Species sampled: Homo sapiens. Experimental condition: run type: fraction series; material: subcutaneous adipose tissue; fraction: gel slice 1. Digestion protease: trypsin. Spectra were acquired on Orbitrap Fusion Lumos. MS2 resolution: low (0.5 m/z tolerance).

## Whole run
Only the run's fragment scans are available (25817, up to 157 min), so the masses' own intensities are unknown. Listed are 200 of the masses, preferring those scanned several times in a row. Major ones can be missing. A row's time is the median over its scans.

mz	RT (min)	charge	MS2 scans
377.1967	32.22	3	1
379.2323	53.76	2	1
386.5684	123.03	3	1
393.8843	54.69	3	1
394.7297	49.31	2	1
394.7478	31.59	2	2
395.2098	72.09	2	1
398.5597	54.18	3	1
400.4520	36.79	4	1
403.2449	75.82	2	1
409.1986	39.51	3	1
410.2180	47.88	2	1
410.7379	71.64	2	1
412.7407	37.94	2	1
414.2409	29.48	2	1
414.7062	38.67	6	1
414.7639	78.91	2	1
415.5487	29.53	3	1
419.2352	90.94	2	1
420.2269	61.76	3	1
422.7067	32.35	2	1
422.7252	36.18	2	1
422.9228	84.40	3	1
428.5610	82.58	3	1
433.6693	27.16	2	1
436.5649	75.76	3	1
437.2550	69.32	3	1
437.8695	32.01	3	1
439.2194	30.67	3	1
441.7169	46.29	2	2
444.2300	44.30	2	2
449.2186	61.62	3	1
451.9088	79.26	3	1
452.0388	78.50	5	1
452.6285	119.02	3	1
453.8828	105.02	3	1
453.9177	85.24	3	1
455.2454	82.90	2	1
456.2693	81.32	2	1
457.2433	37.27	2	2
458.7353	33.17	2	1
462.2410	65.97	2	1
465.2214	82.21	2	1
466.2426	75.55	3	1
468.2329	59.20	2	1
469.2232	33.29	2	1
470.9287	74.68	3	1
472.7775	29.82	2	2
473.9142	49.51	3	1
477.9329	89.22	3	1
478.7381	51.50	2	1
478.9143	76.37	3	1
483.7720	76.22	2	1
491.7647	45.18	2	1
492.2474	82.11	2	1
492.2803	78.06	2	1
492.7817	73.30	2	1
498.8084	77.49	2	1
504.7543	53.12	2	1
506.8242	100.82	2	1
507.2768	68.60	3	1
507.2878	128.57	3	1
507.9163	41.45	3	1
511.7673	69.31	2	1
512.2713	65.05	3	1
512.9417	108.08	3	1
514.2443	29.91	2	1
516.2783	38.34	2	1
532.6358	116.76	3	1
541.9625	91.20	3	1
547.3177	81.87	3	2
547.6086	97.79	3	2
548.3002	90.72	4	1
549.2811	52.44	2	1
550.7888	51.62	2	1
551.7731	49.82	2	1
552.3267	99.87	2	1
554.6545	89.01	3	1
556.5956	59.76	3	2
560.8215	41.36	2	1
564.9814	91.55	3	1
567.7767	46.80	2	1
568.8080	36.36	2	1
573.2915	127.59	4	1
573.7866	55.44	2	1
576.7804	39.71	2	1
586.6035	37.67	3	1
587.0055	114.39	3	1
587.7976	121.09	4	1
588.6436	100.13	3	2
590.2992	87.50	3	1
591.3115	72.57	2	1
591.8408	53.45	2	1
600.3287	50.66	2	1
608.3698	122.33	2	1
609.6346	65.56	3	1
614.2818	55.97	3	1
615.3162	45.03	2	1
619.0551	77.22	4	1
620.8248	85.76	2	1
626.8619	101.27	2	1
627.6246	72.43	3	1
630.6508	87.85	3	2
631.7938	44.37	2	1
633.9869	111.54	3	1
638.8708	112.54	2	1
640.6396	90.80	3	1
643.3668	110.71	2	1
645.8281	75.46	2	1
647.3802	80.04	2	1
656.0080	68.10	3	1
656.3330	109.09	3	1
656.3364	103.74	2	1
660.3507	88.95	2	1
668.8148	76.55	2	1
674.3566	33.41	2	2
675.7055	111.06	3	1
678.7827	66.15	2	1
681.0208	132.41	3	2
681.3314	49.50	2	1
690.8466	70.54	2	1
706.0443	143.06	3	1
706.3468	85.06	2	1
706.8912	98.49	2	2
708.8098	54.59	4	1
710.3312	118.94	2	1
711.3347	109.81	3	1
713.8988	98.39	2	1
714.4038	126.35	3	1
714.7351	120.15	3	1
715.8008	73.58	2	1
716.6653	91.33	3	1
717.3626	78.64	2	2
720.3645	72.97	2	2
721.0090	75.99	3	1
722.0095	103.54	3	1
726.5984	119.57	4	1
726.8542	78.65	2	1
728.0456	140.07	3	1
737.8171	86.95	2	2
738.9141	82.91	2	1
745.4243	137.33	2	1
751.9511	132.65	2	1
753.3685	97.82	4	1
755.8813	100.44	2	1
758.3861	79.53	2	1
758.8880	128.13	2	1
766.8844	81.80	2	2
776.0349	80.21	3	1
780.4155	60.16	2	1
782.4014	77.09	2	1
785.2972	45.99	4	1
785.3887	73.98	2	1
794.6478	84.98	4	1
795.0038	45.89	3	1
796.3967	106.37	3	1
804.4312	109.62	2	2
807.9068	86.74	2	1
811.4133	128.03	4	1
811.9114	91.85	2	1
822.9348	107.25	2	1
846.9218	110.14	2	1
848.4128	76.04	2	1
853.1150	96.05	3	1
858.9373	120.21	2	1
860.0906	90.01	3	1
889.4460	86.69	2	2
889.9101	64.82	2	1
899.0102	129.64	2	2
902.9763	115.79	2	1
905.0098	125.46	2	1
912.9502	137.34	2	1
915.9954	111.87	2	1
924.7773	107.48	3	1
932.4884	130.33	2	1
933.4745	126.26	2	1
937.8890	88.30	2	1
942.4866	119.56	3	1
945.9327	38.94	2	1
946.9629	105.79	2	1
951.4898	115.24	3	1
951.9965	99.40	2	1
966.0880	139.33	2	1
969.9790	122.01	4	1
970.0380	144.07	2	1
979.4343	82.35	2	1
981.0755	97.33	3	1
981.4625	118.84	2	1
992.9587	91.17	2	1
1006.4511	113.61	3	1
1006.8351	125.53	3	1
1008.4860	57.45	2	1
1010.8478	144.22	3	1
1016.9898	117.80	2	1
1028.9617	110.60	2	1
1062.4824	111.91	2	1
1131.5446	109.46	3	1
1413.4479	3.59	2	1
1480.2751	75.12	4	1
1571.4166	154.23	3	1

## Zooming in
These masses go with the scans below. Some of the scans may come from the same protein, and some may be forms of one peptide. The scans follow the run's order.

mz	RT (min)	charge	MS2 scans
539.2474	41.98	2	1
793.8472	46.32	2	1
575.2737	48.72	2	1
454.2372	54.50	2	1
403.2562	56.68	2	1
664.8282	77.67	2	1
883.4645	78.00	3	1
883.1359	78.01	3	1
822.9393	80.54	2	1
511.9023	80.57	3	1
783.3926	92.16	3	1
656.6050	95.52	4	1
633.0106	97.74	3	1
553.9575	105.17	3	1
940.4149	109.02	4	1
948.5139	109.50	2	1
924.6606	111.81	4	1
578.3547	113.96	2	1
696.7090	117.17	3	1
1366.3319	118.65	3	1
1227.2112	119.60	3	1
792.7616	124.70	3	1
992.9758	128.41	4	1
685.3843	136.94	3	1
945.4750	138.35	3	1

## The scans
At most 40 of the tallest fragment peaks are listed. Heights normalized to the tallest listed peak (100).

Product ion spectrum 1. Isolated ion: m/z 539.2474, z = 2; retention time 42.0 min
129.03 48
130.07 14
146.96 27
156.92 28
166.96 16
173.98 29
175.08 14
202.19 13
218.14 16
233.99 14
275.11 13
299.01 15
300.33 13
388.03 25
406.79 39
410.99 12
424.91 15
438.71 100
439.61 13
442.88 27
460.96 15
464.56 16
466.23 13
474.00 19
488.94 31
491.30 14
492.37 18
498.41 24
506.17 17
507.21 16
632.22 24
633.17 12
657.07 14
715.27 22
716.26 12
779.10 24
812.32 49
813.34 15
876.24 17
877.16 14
Assigned peaks: y1 +K = 146.96 | y2 +A = 218.14 | y3 +G = 275.11 | y4 +L = 388.03 | y6 +ED = 632.22 | y7 +M[Oxidation] = 779.10 | y8 +P = 876.24 | y8(2+) = 438.71 | b3 +NSP = 299.01 | y1-18 = 129.03 | a2 = 173.98 | y6 isotope = 633.17
Call: NSPM[Oxidation]EDLGAK
ID confidence: 99%
Source protein: TBC1 domain family member 9B (TBC1D9B, Q66K14)

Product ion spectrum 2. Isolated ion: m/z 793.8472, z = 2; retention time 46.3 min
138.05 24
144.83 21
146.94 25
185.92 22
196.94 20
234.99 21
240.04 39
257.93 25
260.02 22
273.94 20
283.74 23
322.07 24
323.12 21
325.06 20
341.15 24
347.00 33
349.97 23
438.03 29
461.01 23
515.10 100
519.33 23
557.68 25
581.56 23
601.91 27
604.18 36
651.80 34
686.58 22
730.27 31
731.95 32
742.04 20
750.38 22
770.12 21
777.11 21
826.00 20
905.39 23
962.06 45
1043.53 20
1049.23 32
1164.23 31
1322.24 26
Assigned peaks: y1 +K = 146.94 | y2 +L = 260.02 | y3 +S = 347.00 | y5 +PA = 515.10 | y6 +S = 601.91 | y9 +SSE = 905.39 | y10 +G = 962.06 | y11 +S = 1049.23 | y12 +D = 1164.23 | y15(2+) +TSM[Oxidation] = 750.38 | b3-18 = 257.93
Call: STSM[Oxidation]DSGSSESPASLK
ID confidence: 99%
Source protein: Intersectin-1 (ITSN1, Q15811)

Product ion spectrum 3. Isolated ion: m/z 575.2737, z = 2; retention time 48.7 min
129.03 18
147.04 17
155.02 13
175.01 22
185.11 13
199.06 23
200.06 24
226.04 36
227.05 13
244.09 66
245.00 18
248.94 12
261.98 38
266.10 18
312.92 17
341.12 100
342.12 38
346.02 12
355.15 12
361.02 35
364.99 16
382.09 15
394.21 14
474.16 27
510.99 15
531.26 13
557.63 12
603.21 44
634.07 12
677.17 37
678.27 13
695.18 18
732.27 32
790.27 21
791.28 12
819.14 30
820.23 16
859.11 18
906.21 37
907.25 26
Assigned peaks: y1 +R = 175.01 | y2 +S = 261.98 | y3 +V = 361.02 | y4 +L = 474.16 | y5 +E = 603.21 | y6 +E = 732.27 | y8 +SS = 906.21 | b2 +EN = 244.09 | b2-18 = 226.04 | b3-18 = 312.92 | y8 isotope = 907.25
Call: ENSSEELVSR
ID confidence: 99%
Source protein: ATP-binding cassette sub-family C member 6 (ABCC6, O95255)

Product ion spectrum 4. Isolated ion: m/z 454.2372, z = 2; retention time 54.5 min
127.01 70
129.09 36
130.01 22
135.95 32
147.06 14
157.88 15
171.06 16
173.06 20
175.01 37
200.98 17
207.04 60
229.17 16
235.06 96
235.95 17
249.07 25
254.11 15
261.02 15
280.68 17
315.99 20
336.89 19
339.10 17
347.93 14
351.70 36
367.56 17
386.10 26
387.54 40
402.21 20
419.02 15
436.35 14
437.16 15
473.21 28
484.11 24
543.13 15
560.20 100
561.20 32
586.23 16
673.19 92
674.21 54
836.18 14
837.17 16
Assigned peaks: y1 +R = 175.01 | y3 +VK = 402.21 | y5 +SP = 586.23 | y6 +S = 673.19 | b2 +M[Oxidation]S = 235.06 | a2 = 207.04
Call: M[Oxidation]SSSPVKR
ID confidence: 55%
Competing matches: M[Oxidation]SISALGGR 5%

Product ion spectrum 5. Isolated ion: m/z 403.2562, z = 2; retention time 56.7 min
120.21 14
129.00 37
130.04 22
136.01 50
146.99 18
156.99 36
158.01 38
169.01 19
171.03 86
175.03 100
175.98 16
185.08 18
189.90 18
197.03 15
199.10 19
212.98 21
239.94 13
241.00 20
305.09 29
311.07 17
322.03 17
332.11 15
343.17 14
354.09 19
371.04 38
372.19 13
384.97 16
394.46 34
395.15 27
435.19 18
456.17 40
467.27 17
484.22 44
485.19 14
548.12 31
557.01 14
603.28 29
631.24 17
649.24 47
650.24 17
Assigned peaks: y1 +R = 175.03 | y2 +F = 322.03 | y3 +L = 435.19 | b4 = 371.04 | b5 +L = 484.22 | b6 +F = 631.24 | y1-18 = 156.99 | y2-17 = 305.09 | b4-17 = 354.09 | b5-17 = 467.27 | p-18(2+) = 394.46 | b4 isotope = 372.19 | b5 isotope = 485.19
Call: KKGGLFR
ID confidence: 90%
Source protein: Junctophilin-1 (JPH1, Q9HDC5)

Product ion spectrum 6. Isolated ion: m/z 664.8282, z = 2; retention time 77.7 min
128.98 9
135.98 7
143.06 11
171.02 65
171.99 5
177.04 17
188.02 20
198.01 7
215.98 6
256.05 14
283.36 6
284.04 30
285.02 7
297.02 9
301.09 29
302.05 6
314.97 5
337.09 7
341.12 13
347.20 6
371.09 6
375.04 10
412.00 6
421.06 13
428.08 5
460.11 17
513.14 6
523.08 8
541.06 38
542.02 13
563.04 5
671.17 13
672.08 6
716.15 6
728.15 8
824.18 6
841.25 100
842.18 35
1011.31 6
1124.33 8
Assigned peaks: y7 = 671.17 | y8 +G = 728.15 | y9 +I = 841.25 | y9(2+) = 421.06 | b12 = 1124.33 | y1-18 = 128.98 | y4-17 = 371.09 | y5-17 = 428.08 | y9-17 = 824.18 | y9-18(2+) = 412.00 | b4-17 = 341.12 | b3-17 or y3-17 = 284.04 | y3 or b3 = 301.09 | y7 isotope = 672.08 | y9 isotope = 842.18
Call: GDKGEIGEPGSPGK with an M+1 precursor
ID confidence: 35%
Source protein: Collagen alpha-1(XXVIII) chain (COL28A1, Q2UY09), if the peptide is right

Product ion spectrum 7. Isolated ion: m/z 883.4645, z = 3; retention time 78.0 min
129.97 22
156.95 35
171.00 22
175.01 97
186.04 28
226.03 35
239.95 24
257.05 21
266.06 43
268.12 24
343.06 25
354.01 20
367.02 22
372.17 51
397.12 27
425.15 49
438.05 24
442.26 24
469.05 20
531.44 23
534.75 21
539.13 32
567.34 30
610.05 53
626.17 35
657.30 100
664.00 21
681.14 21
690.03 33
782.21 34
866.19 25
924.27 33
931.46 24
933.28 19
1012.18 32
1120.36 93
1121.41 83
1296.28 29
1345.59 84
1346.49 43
Assigned peaks: y1 +R = 175.01 | y3 +PA = 343.06 | y6 +GPE = 626.17 | y9 +AVQ = 924.27 | y11 +PV = 1120.36 | y13 +PQ = 1345.59 | b3 +NKE = 372.17 | b4 +P = 469.05 | b9 = 933.28 | b10(2+) +Q = 531.44 | b19(2+) = 1012.18 | y1-18 = 156.95 | b3-18 = 354.01 | y11 isotope = 1121.41 | y13 isotope = 1346.49
Call: NKEPPAPAQQLQ[Deamidated]PQPVAVQGPEPAR
ID confidence: 30%
Competing matches: NKEPPAPAQQLQPQ[Deamidated]PVAVQGPEPAR 25%; NKEPPAPAQQ[Deamidated]LQPQPVAVQGPEPAR 20%; NKEPPAPAQQLQPQPVAVQ[Deamidated]GPEPAR 10%
Source protein: Putative divalent cation/proton antiporter TMEM165 (TMEM165, Q9HC07), if the peptide is right

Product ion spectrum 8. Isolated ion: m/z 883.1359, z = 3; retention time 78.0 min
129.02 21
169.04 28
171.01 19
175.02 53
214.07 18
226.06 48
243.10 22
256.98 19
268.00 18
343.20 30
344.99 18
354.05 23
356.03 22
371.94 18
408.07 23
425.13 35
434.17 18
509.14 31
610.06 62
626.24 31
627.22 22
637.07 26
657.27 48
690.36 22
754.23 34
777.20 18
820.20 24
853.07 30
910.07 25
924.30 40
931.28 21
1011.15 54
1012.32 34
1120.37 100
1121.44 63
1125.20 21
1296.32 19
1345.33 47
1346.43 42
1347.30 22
Assigned peaks: y1 +R = 175.02 | y3 +PA = 343.20 | y6 +GPE = 626.24 | y7 +Q = 754.23 | y9 +AV = 924.30 | y11 +PV = 1120.37 | y13 +PQ = 1345.33 | b2 +NK = 243.10 | b3 +E = 371.94 | b6 +PPA = 637.07 | b19(2+) = 1011.15 | b3-18 = 354.05 | a8 = 777.20 | y8 or b16-18(2+) = 853.07 | y11 isotope = 1121.44 | y13 isotope = 1346.43
Call: NKEPPAPAQQLQPQPVAVQGPEPAR
ID confidence: 90%
Source protein: Putative divalent cation/proton antiporter TMEM165 (TMEM165, Q9HC07)

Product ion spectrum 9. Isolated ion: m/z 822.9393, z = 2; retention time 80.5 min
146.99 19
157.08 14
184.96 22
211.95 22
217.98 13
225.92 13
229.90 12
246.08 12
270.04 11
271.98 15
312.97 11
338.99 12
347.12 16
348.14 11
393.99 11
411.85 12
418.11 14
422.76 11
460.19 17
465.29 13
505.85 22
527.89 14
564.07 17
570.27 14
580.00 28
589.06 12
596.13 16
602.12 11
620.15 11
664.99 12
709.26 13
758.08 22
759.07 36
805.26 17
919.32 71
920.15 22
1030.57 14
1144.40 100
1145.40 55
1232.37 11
Assigned peaks: y2 +PR = 271.98 | y6 = 596.13 | y8(2+) +PE = 411.85 | y9 +P = 919.32 | y9(2+) = 460.19 | y11 +PQ = 1144.40 | b2 +AL = 184.96 | b3 +Q = 312.97 | b7-17 = 709.26 | b8-18 or y8-17 = 805.26 | y9 isotope = 920.15 | y11 isotope = 1145.40
Call: ALQTSPQPPEGPGLPR
ID confidence: 99%
Source protein: Inositol hexakisphosphate and diphosphoinositol-pentakisphosphate kinase 1 (PPIP5K1, Q6PFW1)

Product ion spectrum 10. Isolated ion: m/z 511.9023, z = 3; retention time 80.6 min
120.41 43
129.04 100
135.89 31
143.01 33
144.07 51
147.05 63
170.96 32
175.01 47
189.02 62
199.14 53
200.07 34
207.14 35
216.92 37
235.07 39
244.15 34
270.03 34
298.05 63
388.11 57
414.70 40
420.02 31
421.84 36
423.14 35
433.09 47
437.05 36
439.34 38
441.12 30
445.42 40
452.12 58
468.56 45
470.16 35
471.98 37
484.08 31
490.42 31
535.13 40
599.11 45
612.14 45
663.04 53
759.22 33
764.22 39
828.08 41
Assigned peaks: y1 +K = 147.05 | y4 +SM[Oxidation]A = 452.12 | y5 +M[Oxidation] = 599.11 | y8(2+) +TGA = 414.70 | b2 +DT = 216.92 | b9(2+) = 433.09 | b3-18 = 298.05 | a2 = 189.02
Call: DTVFSGVTGAM[Oxidation]SM[Oxidation]AK
ID confidence: 90%
Source protein: Perilipin-4 (PLIN4, Q96Q06)

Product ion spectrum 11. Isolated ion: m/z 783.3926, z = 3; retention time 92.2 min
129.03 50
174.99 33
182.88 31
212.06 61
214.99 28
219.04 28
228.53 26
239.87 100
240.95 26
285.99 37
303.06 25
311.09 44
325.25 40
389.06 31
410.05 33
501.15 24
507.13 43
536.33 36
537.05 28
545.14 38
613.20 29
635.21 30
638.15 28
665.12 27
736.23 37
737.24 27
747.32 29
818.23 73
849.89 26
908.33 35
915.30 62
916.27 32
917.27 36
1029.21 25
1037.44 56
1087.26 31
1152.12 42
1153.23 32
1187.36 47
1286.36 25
Assigned peaks: y1 +R = 174.99 | y2 +K = 303.06 | y4 +EI = 545.14 | y6 +SD = 747.32 | y7 +A = 818.23 | y9 +NP = 1029.21 | y11 +TG = 1187.36 | y12 +V = 1286.36 | b20(2+) = 1087.26 | y2-17 = 285.99 | y8 or b8 = 915.30
Call: EQAPNLVYM[Oxidation]VTGNPASDEIKR
ID confidence: 90%
Source protein: von Willebrand factor (VWF, P04275)

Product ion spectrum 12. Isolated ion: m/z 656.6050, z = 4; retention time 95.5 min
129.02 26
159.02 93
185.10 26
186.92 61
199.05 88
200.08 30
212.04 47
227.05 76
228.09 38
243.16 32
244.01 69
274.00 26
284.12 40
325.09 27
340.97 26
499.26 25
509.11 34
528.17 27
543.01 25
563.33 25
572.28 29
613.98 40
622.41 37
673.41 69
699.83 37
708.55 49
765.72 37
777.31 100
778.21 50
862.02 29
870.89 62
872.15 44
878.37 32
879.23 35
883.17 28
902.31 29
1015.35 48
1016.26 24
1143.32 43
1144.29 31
Assigned peaks: y3(2+) +AAR = 159.02 | y5(2+) +HI = 284.12 | y7 +PL = 777.31 | y8 +T = 878.37 | y9 +H = 1015.35 | y11(2+) +AG = 572.28 | y13(2+) +TT = 673.41 | y14(2+) +A = 708.55 | y15(2+) +L = 765.72 | y17(2+) +PN = 870.89 | b2 +LL = 227.05 | b8 = 883.17 | y17-18(2+) = 862.02 | a2 = 199.05 | y7 isotope = 778.21 | y9 isotope = 1016.26
Call: LLLEN[Deamidated]NANPNLATTAGHTPLHIAAR
ID confidence: 30%
Competing matches: LLLENNAN[Deamidated]PNLATTAGHTPLHIAAR 30%; LLLENN[Deamidated]ANPNLATTAGHTPLHIAAR 30%
Source protein: Ankyrin-1 (ANK1, P16157)

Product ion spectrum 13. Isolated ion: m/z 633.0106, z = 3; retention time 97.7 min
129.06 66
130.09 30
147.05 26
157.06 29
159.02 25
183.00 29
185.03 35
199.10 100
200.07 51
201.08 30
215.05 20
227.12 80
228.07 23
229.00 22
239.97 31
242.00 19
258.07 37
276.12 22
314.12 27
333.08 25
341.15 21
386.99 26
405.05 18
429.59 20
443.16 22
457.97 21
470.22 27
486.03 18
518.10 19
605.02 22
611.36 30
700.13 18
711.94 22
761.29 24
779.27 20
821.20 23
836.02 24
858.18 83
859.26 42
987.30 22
Assigned peaks: y1 +K = 147.05 | y2 +E = 276.12 | y3 +E = 405.05 | y4 +I = 518.10 | y7 +GGE = 761.29 | y8 +P = 858.18 | y8(2+) = 429.59 | y9 +E = 987.30 | y14(2+) = 779.27 | y15(2+) +L = 836.02 | b2 +LL = 227.12 | y1-18 = 129.06 | y2-18 = 258.07 | a2 = 199.10 | y8 isotope = 859.26
Call: LLLAELEKEPGGEIEEK
ID confidence: 99%
Source protein: Inositol hexakisphosphate and diphosphoinositol-pentakisphosphate kinase 1 (PPIP5K1, Q6PFW1)

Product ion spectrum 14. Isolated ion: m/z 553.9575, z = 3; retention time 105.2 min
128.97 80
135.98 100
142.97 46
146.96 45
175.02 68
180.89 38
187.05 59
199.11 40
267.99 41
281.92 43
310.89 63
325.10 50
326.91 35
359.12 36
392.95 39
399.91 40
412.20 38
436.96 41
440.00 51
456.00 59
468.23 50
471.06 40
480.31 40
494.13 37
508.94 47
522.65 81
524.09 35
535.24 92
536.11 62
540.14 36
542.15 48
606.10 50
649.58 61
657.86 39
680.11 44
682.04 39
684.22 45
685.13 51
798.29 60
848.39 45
Assigned peaks: y1 +R = 175.02 | y17(3+) = 535.24 | b2 +GA = 128.97 | b11(2+) = 468.23
Call: GARGEPGGVGPIGPPGER
ID confidence: 99%
Source protein: Collagen alpha-1(II) chain (COL2A1, P02458)

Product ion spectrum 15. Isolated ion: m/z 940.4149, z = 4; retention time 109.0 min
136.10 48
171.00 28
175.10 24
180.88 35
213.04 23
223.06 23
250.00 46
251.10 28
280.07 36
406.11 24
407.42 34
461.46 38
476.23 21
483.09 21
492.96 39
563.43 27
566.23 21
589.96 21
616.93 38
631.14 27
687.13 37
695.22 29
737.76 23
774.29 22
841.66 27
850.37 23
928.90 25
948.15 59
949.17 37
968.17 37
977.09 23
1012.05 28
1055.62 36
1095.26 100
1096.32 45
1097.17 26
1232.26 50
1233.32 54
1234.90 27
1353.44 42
Assigned peaks: no ion series assigned
Call: no confident match

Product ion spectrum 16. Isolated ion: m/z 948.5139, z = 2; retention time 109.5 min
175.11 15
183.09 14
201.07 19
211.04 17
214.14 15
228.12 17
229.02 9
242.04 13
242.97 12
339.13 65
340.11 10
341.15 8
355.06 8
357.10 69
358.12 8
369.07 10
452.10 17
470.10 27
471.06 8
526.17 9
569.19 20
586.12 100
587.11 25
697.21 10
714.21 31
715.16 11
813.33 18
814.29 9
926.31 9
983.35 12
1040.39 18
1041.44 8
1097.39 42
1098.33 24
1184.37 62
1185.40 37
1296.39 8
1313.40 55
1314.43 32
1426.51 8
Assigned peaks: y3 +PLK = 357.10 | b6 = 586.12 | b7 +Q = 714.21 | b10 +QRV = 1097.39 | y2-18 = 242.04 | y3-18 = 339.13 | b4-18 = 369.07 | b6-17 = 569.19 | b7-17 = 697.21 | y3 isotope = 358.12 | b6 isotope = 587.11 | b7 isotope = 715.16 | b10 isotope = 1098.33
Call: DTLGQAQQRVAELEPLK
ID confidence: 60%
Source protein: Calcium-binding and coiled-coil domain-containing protein 1 (CALCOCO1, Q9P1Z2), if the peptide is right

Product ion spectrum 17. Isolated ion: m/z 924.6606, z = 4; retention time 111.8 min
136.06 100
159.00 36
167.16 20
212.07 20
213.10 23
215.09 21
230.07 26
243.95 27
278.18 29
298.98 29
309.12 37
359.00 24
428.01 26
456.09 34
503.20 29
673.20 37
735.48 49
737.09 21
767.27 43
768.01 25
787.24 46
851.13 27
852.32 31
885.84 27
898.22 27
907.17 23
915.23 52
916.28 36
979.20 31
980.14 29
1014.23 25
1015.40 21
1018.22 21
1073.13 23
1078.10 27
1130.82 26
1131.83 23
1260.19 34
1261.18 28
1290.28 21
Assigned peaks: y4 = 503.20 | y6 +SM[Oxidation] = 737.09 | y7 +N = 851.13 | y8 +Q = 979.20 | y9 +V = 1078.10 | b8 = 1018.22 | b10 +LE = 1260.19 | b19(2+) = 1130.82 | y2-18 = 243.95 | b6 or y13(2+) = 767.27 | b18-18(2+) or b18-17(2+) = 1073.13 | Imm-Y = 136.06 | Imm-W = 159.00 | b10 isotope = 1261.18
Call: GGYYYYHNLETQEGGWDEPPNFVQNSM[Oxidation]QLSR
ID confidence: 90%
Source protein: Ras GTPase-activating-like protein IQGAP1 (IQGAP1, P46940)

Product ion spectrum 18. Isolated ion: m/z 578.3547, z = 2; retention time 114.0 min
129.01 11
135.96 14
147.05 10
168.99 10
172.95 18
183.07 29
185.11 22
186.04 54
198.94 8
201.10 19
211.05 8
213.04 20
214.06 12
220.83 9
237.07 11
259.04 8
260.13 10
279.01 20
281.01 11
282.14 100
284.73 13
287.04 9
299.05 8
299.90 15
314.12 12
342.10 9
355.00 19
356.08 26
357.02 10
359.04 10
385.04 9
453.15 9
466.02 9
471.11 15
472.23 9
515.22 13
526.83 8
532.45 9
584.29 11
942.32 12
Assigned peaks: y1 +K = 147.05 | y2 +L = 260.13 | y3 +V = 359.04 | y8 = 942.32 | y1-18 = 129.01 | y3-17 = 342.10 | a2 = 186.04
Call: NVEELVIVLK
ID confidence: 65%
Source protein: Coatomer subunit beta (COPB1, P53618), if the peptide is right

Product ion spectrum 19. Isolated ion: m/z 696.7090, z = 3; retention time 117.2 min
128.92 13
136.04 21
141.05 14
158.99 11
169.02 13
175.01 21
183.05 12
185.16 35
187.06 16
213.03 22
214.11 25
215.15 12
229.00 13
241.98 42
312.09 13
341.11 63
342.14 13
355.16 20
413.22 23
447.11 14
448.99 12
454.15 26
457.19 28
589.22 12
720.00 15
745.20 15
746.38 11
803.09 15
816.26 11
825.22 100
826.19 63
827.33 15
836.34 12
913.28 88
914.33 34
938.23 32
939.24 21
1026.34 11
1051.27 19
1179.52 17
Assigned peaks: y1 +R = 175.01 | y4 +SAN = 447.11 | y7 +ANL = 745.20 | y8 +A = 816.26 | y9 +P = 913.28 | y9(2+) = 457.19 | y10 +I = 1026.34 | b6 = 720.00 | b3-18 = 312.09 | b7-18 = 803.09 | a2 = 187.06 | Imm-Y = 136.04 | y9 isotope = 914.33
Call: LTDYQVTLQIPAANLSANR
ID confidence: 90%
Source protein: Kinesin-like protein KIF13A (KIF13A, Q9H1H9)

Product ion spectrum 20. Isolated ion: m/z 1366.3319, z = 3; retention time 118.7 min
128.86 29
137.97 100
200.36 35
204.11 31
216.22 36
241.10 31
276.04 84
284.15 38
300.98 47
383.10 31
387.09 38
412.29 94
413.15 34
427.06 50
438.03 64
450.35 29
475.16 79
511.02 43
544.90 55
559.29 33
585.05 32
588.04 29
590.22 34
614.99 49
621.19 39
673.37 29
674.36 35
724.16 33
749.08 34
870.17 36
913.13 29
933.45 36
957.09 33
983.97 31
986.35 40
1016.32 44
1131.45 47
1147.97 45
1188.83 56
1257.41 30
Assigned peaks: y2(2+) +KK = 137.97 | y4 +VT = 475.16 | y5 +I = 588.04 | y9 = 1016.32 | y10 +D = 1131.45 | y21(2+) = 1188.83 | y1-18 = 128.86 | b6-18 = 673.37
Call: NTFTQVVQGNEFQNIPGEQVTEEQFTDEQGNIVTKK
ID confidence: 60%
Source protein: Ankyrin-1 (ANK1, P16157), if the peptide is right

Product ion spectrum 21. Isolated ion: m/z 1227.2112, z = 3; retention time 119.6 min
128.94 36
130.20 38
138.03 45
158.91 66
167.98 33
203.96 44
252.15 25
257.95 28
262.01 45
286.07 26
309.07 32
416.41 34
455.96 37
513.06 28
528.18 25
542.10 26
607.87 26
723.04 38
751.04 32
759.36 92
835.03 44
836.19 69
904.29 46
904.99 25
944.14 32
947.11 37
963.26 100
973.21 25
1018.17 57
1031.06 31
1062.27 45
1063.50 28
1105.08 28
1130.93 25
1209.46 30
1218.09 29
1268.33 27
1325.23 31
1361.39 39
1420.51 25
Relative to scan 17, this peptide measures about 16.00 Da lighter. The peaks in common include that scan's b8 and b19(2+). Shifted by that mass: that scan's y8 to 963.26, y9 to 1062.27.
Assigned peaks: y2 +SR = 262.01 | y4(2+) +QL = 252.15 | y8 = 963.26 | y9 +V = 1062.27 | y10 +F = 1209.46 | y12 +PN = 1420.51 | y13(2+) +P = 759.36 | y18(2+) = 1031.06 | b7 = 904.29 | b8 +N = 1018.17 | b11 +LET = 1361.39 | b19(2+) = 1130.93 | Imm-W = 158.91
Call: GGYYYYHNLETQEGGWDEPPNFVQNSMQLSR
ID confidence: 90%
Source protein: Ras GTPase-activating-like protein IQGAP1 (IQGAP1, P46940)

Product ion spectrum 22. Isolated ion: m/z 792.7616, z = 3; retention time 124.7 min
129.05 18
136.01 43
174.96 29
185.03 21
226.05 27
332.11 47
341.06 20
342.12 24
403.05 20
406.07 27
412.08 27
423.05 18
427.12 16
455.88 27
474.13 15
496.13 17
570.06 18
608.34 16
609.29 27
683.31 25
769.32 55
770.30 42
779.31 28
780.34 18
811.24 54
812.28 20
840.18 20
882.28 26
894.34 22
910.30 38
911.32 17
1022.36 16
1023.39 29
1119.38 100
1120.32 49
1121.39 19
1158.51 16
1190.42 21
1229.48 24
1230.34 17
Assigned peaks: y4 = 496.13 | y5 +L = 609.29 | y7 +AV = 779.31 | y8 +D = 894.34 | y9 +Q = 1022.36 | y10 +P = 1119.38 | y11 +A = 1190.42 | b6 = 570.06 | b7 +L = 683.31 | b7(2+) = 342.12 | b8 +Q = 811.24 | b8(2+) = 406.07 | b9 +V = 910.30 | b9(2+) = 455.88 | a9 = 882.28 | y1 or b2 = 174.96 | b10 or y19(2+) = 1023.39 | Imm-Y = 136.01 | b8 isotope = 812.28 | b9 isotope = 911.32 | y10 isotope = 1120.32
Call: SSRPAALQVLYAPQDAVLSSFR
ID confidence: 99%
Source protein: Sialoadhesin (SIGLEC1, Q9BZZ2)

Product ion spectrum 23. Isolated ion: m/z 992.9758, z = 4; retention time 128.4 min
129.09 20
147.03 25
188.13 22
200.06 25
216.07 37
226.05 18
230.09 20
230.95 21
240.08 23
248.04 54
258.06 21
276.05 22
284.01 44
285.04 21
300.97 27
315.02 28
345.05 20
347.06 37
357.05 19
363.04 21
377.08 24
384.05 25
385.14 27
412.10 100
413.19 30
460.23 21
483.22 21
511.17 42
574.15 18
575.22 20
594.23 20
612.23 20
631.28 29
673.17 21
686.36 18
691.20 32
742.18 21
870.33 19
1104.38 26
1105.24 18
Assigned peaks: y1 +K = 147.03 | y2 +T = 248.04 | y3 +V = 347.06 | y4 +I = 460.23 | y6 +GN = 631.28 | y10 = 1104.38 | b2 +NT = 216.07 | b3 +F = 363.04 | b6 +TQV = 691.20 | y1-18 = 129.09 | b3-18 = 345.05 | b5-17 = 575.22 | b6-18 = 673.17 | y2-17 or y4(2+) = 230.95 | y5 or b5-18 = 574.15 | y8-18 or y15(2+) = 870.33 | y10 isotope = 1105.24
Call: NTFTQVVQGNEFQNIPGEQVTEEQFTDEQGNIVTK
ID confidence: 90%
Source protein: Ankyrin-1 (ANK1, P16157)

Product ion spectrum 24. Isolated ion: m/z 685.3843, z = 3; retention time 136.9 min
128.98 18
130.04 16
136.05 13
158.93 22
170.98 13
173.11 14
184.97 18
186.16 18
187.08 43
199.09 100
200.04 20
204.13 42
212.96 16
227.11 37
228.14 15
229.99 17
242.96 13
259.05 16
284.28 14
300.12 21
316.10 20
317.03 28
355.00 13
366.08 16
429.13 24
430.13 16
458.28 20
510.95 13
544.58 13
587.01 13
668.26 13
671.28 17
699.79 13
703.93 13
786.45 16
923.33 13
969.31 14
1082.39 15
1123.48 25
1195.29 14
Assigned peaks: y2 +GK = 204.13 | y3 +L = 317.03 | y3(2+) = 158.93 | y4 +L = 430.13 | y6 +LQ = 671.28 | y7 +D = 786.45 | y8 +H = 923.33 | y10 +SL = 1123.48 | y13(2+) +GFA = 699.79 | b2 +IL = 227.11 | y1-18 = 128.98 | y3-17 = 300.12 | a2 = 199.09
Call: ILGEELGFASLHDLQLLGK with an M+1 precursor
ID confidence: 90%
Source protein: Apolipoprotein B-100 (APOB, P04114)

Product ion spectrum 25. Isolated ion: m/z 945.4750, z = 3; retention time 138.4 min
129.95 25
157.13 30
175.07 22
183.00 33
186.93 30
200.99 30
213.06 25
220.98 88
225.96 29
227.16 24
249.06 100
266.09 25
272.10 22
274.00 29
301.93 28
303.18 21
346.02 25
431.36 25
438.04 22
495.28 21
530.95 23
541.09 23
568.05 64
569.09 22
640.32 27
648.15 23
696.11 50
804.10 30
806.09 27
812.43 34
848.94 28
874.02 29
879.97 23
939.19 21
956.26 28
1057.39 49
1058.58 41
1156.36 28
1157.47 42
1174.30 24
Assigned peaks: y1 +R = 175.07 | y4 +HQQ = 568.05 | y5 +Q = 696.11 | y7 +FL = 956.26 | y8 +T = 1057.39 | y9 +V = 1156.36 | y13(2+) = 806.09 | y21(2+) = 1157.47 | b2 +TF = 249.06 | b7 = 648.15 | b3-18 = 301.93 | b18-18(2+) = 879.97 | a2 = 220.98 | y4 isotope = 569.09 | y8 isotope = 1058.58
Call: TFAEAAGSGETLSVDQLVTFLQHQQR with an M+1 precursor
ID confidence: 85%
Source protein: 1-phosphatidylinositol 4,5-bisphosphate phosphodiesterase delta-1 (PLCD1, P51178)

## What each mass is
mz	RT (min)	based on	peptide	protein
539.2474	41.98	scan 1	NSPM[Oxidation]EDLGAK	TBC1D9B
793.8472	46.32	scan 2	STSM[Oxidation]DSGSSESPASLK	ITSN1
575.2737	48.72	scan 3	ENSSEELVSR	ABCC6
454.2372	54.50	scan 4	M[Oxidation]SSSPVKR (uncertain)	-
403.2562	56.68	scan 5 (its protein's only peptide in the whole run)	KKGGLFR	JPH1 (rests on one peptide)
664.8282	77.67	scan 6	GDKGEIGEPGSPGK with an M+1 precursor (only a guess)	COL28A1, if the peptide is right
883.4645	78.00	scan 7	NKEPPAPAQQLQ[Deamidated]PQPVAVQGPEPAR (only a guess)	TMEM165, if the peptide is right
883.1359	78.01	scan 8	NKEPPAPAQQLQPQPVAVQGPEPAR	TMEM165
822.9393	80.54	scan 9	ALQTSPQPPEGPGLPR	PPIP5K1
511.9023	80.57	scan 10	DTVFSGVTGAM[Oxidation]SM[Oxidation]AK	PLIN4
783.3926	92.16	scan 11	EQAPNLVYM[Oxidation]VTGNPASDEIKR	VWF
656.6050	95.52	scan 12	LLLEN[Deamidated]NANPNLATTAGHTPLHIAAR (site uncertain)	ANK1
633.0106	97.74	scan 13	LLLAELEKEPGGEIEEK	PPIP5K1
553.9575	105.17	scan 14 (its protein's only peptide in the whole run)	GARGEPGGVGPIGPPGER	COL2A1 (rests on one peptide)
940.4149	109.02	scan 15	unknown	-
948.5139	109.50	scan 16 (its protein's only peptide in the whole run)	DTLGQAQQRVAELEPLK (uncertain)	CALCOCO1, if the peptide is right (rests on one peptide)
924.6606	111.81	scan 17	GGYYYYHNLETQEGGWDEPPNFVQNSM[Oxidation]QLSR	IQGAP1
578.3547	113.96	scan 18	NVEELVIVLK (uncertain)	COPB1, if the peptide is right
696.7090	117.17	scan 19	LTDYQVTLQIPAANLSANR	KIF13A
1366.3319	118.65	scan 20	NTFTQVVQGNEFQNIPGEQVTEEQFTDEQGNIVTKK (uncertain)	ANK1, if the peptide is right
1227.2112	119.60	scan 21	GGYYYYHNLETQEGGWDEPPNFVQNSMQLSR	IQGAP1
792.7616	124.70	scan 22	SSRPAALQVLYAPQDAVLSSFR	SIGLEC1
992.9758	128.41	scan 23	NTFTQVVQGNEFQNIPGEQVTEEQFTDEQGNIVTK	ANK1
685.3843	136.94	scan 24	ILGEELGFASLHDLQLLGK with an M+1 precursor	APOB
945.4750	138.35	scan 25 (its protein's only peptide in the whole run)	TFAEAAGSGETLSVDQLVTFLQHQQR with an M+1 precursor	PLCD1 (rests on one peptide)

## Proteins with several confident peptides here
- Scans 9 and 13: 2 peptides of Inositol hexakisphosphate and diphosphoinositol-pentakisphosphate kinase 1 (PPIP5K1, Q6PFW1). These scans cover residues 450-466 and 960-975 of its 1433 residues.
- Scans 12 and 23: 2 peptides of Ankyrin-1 (ANK1, P16157). These scans cover residues 488-512 and 1791-1825 of its 1881 residues. Scan 20 may belong here too.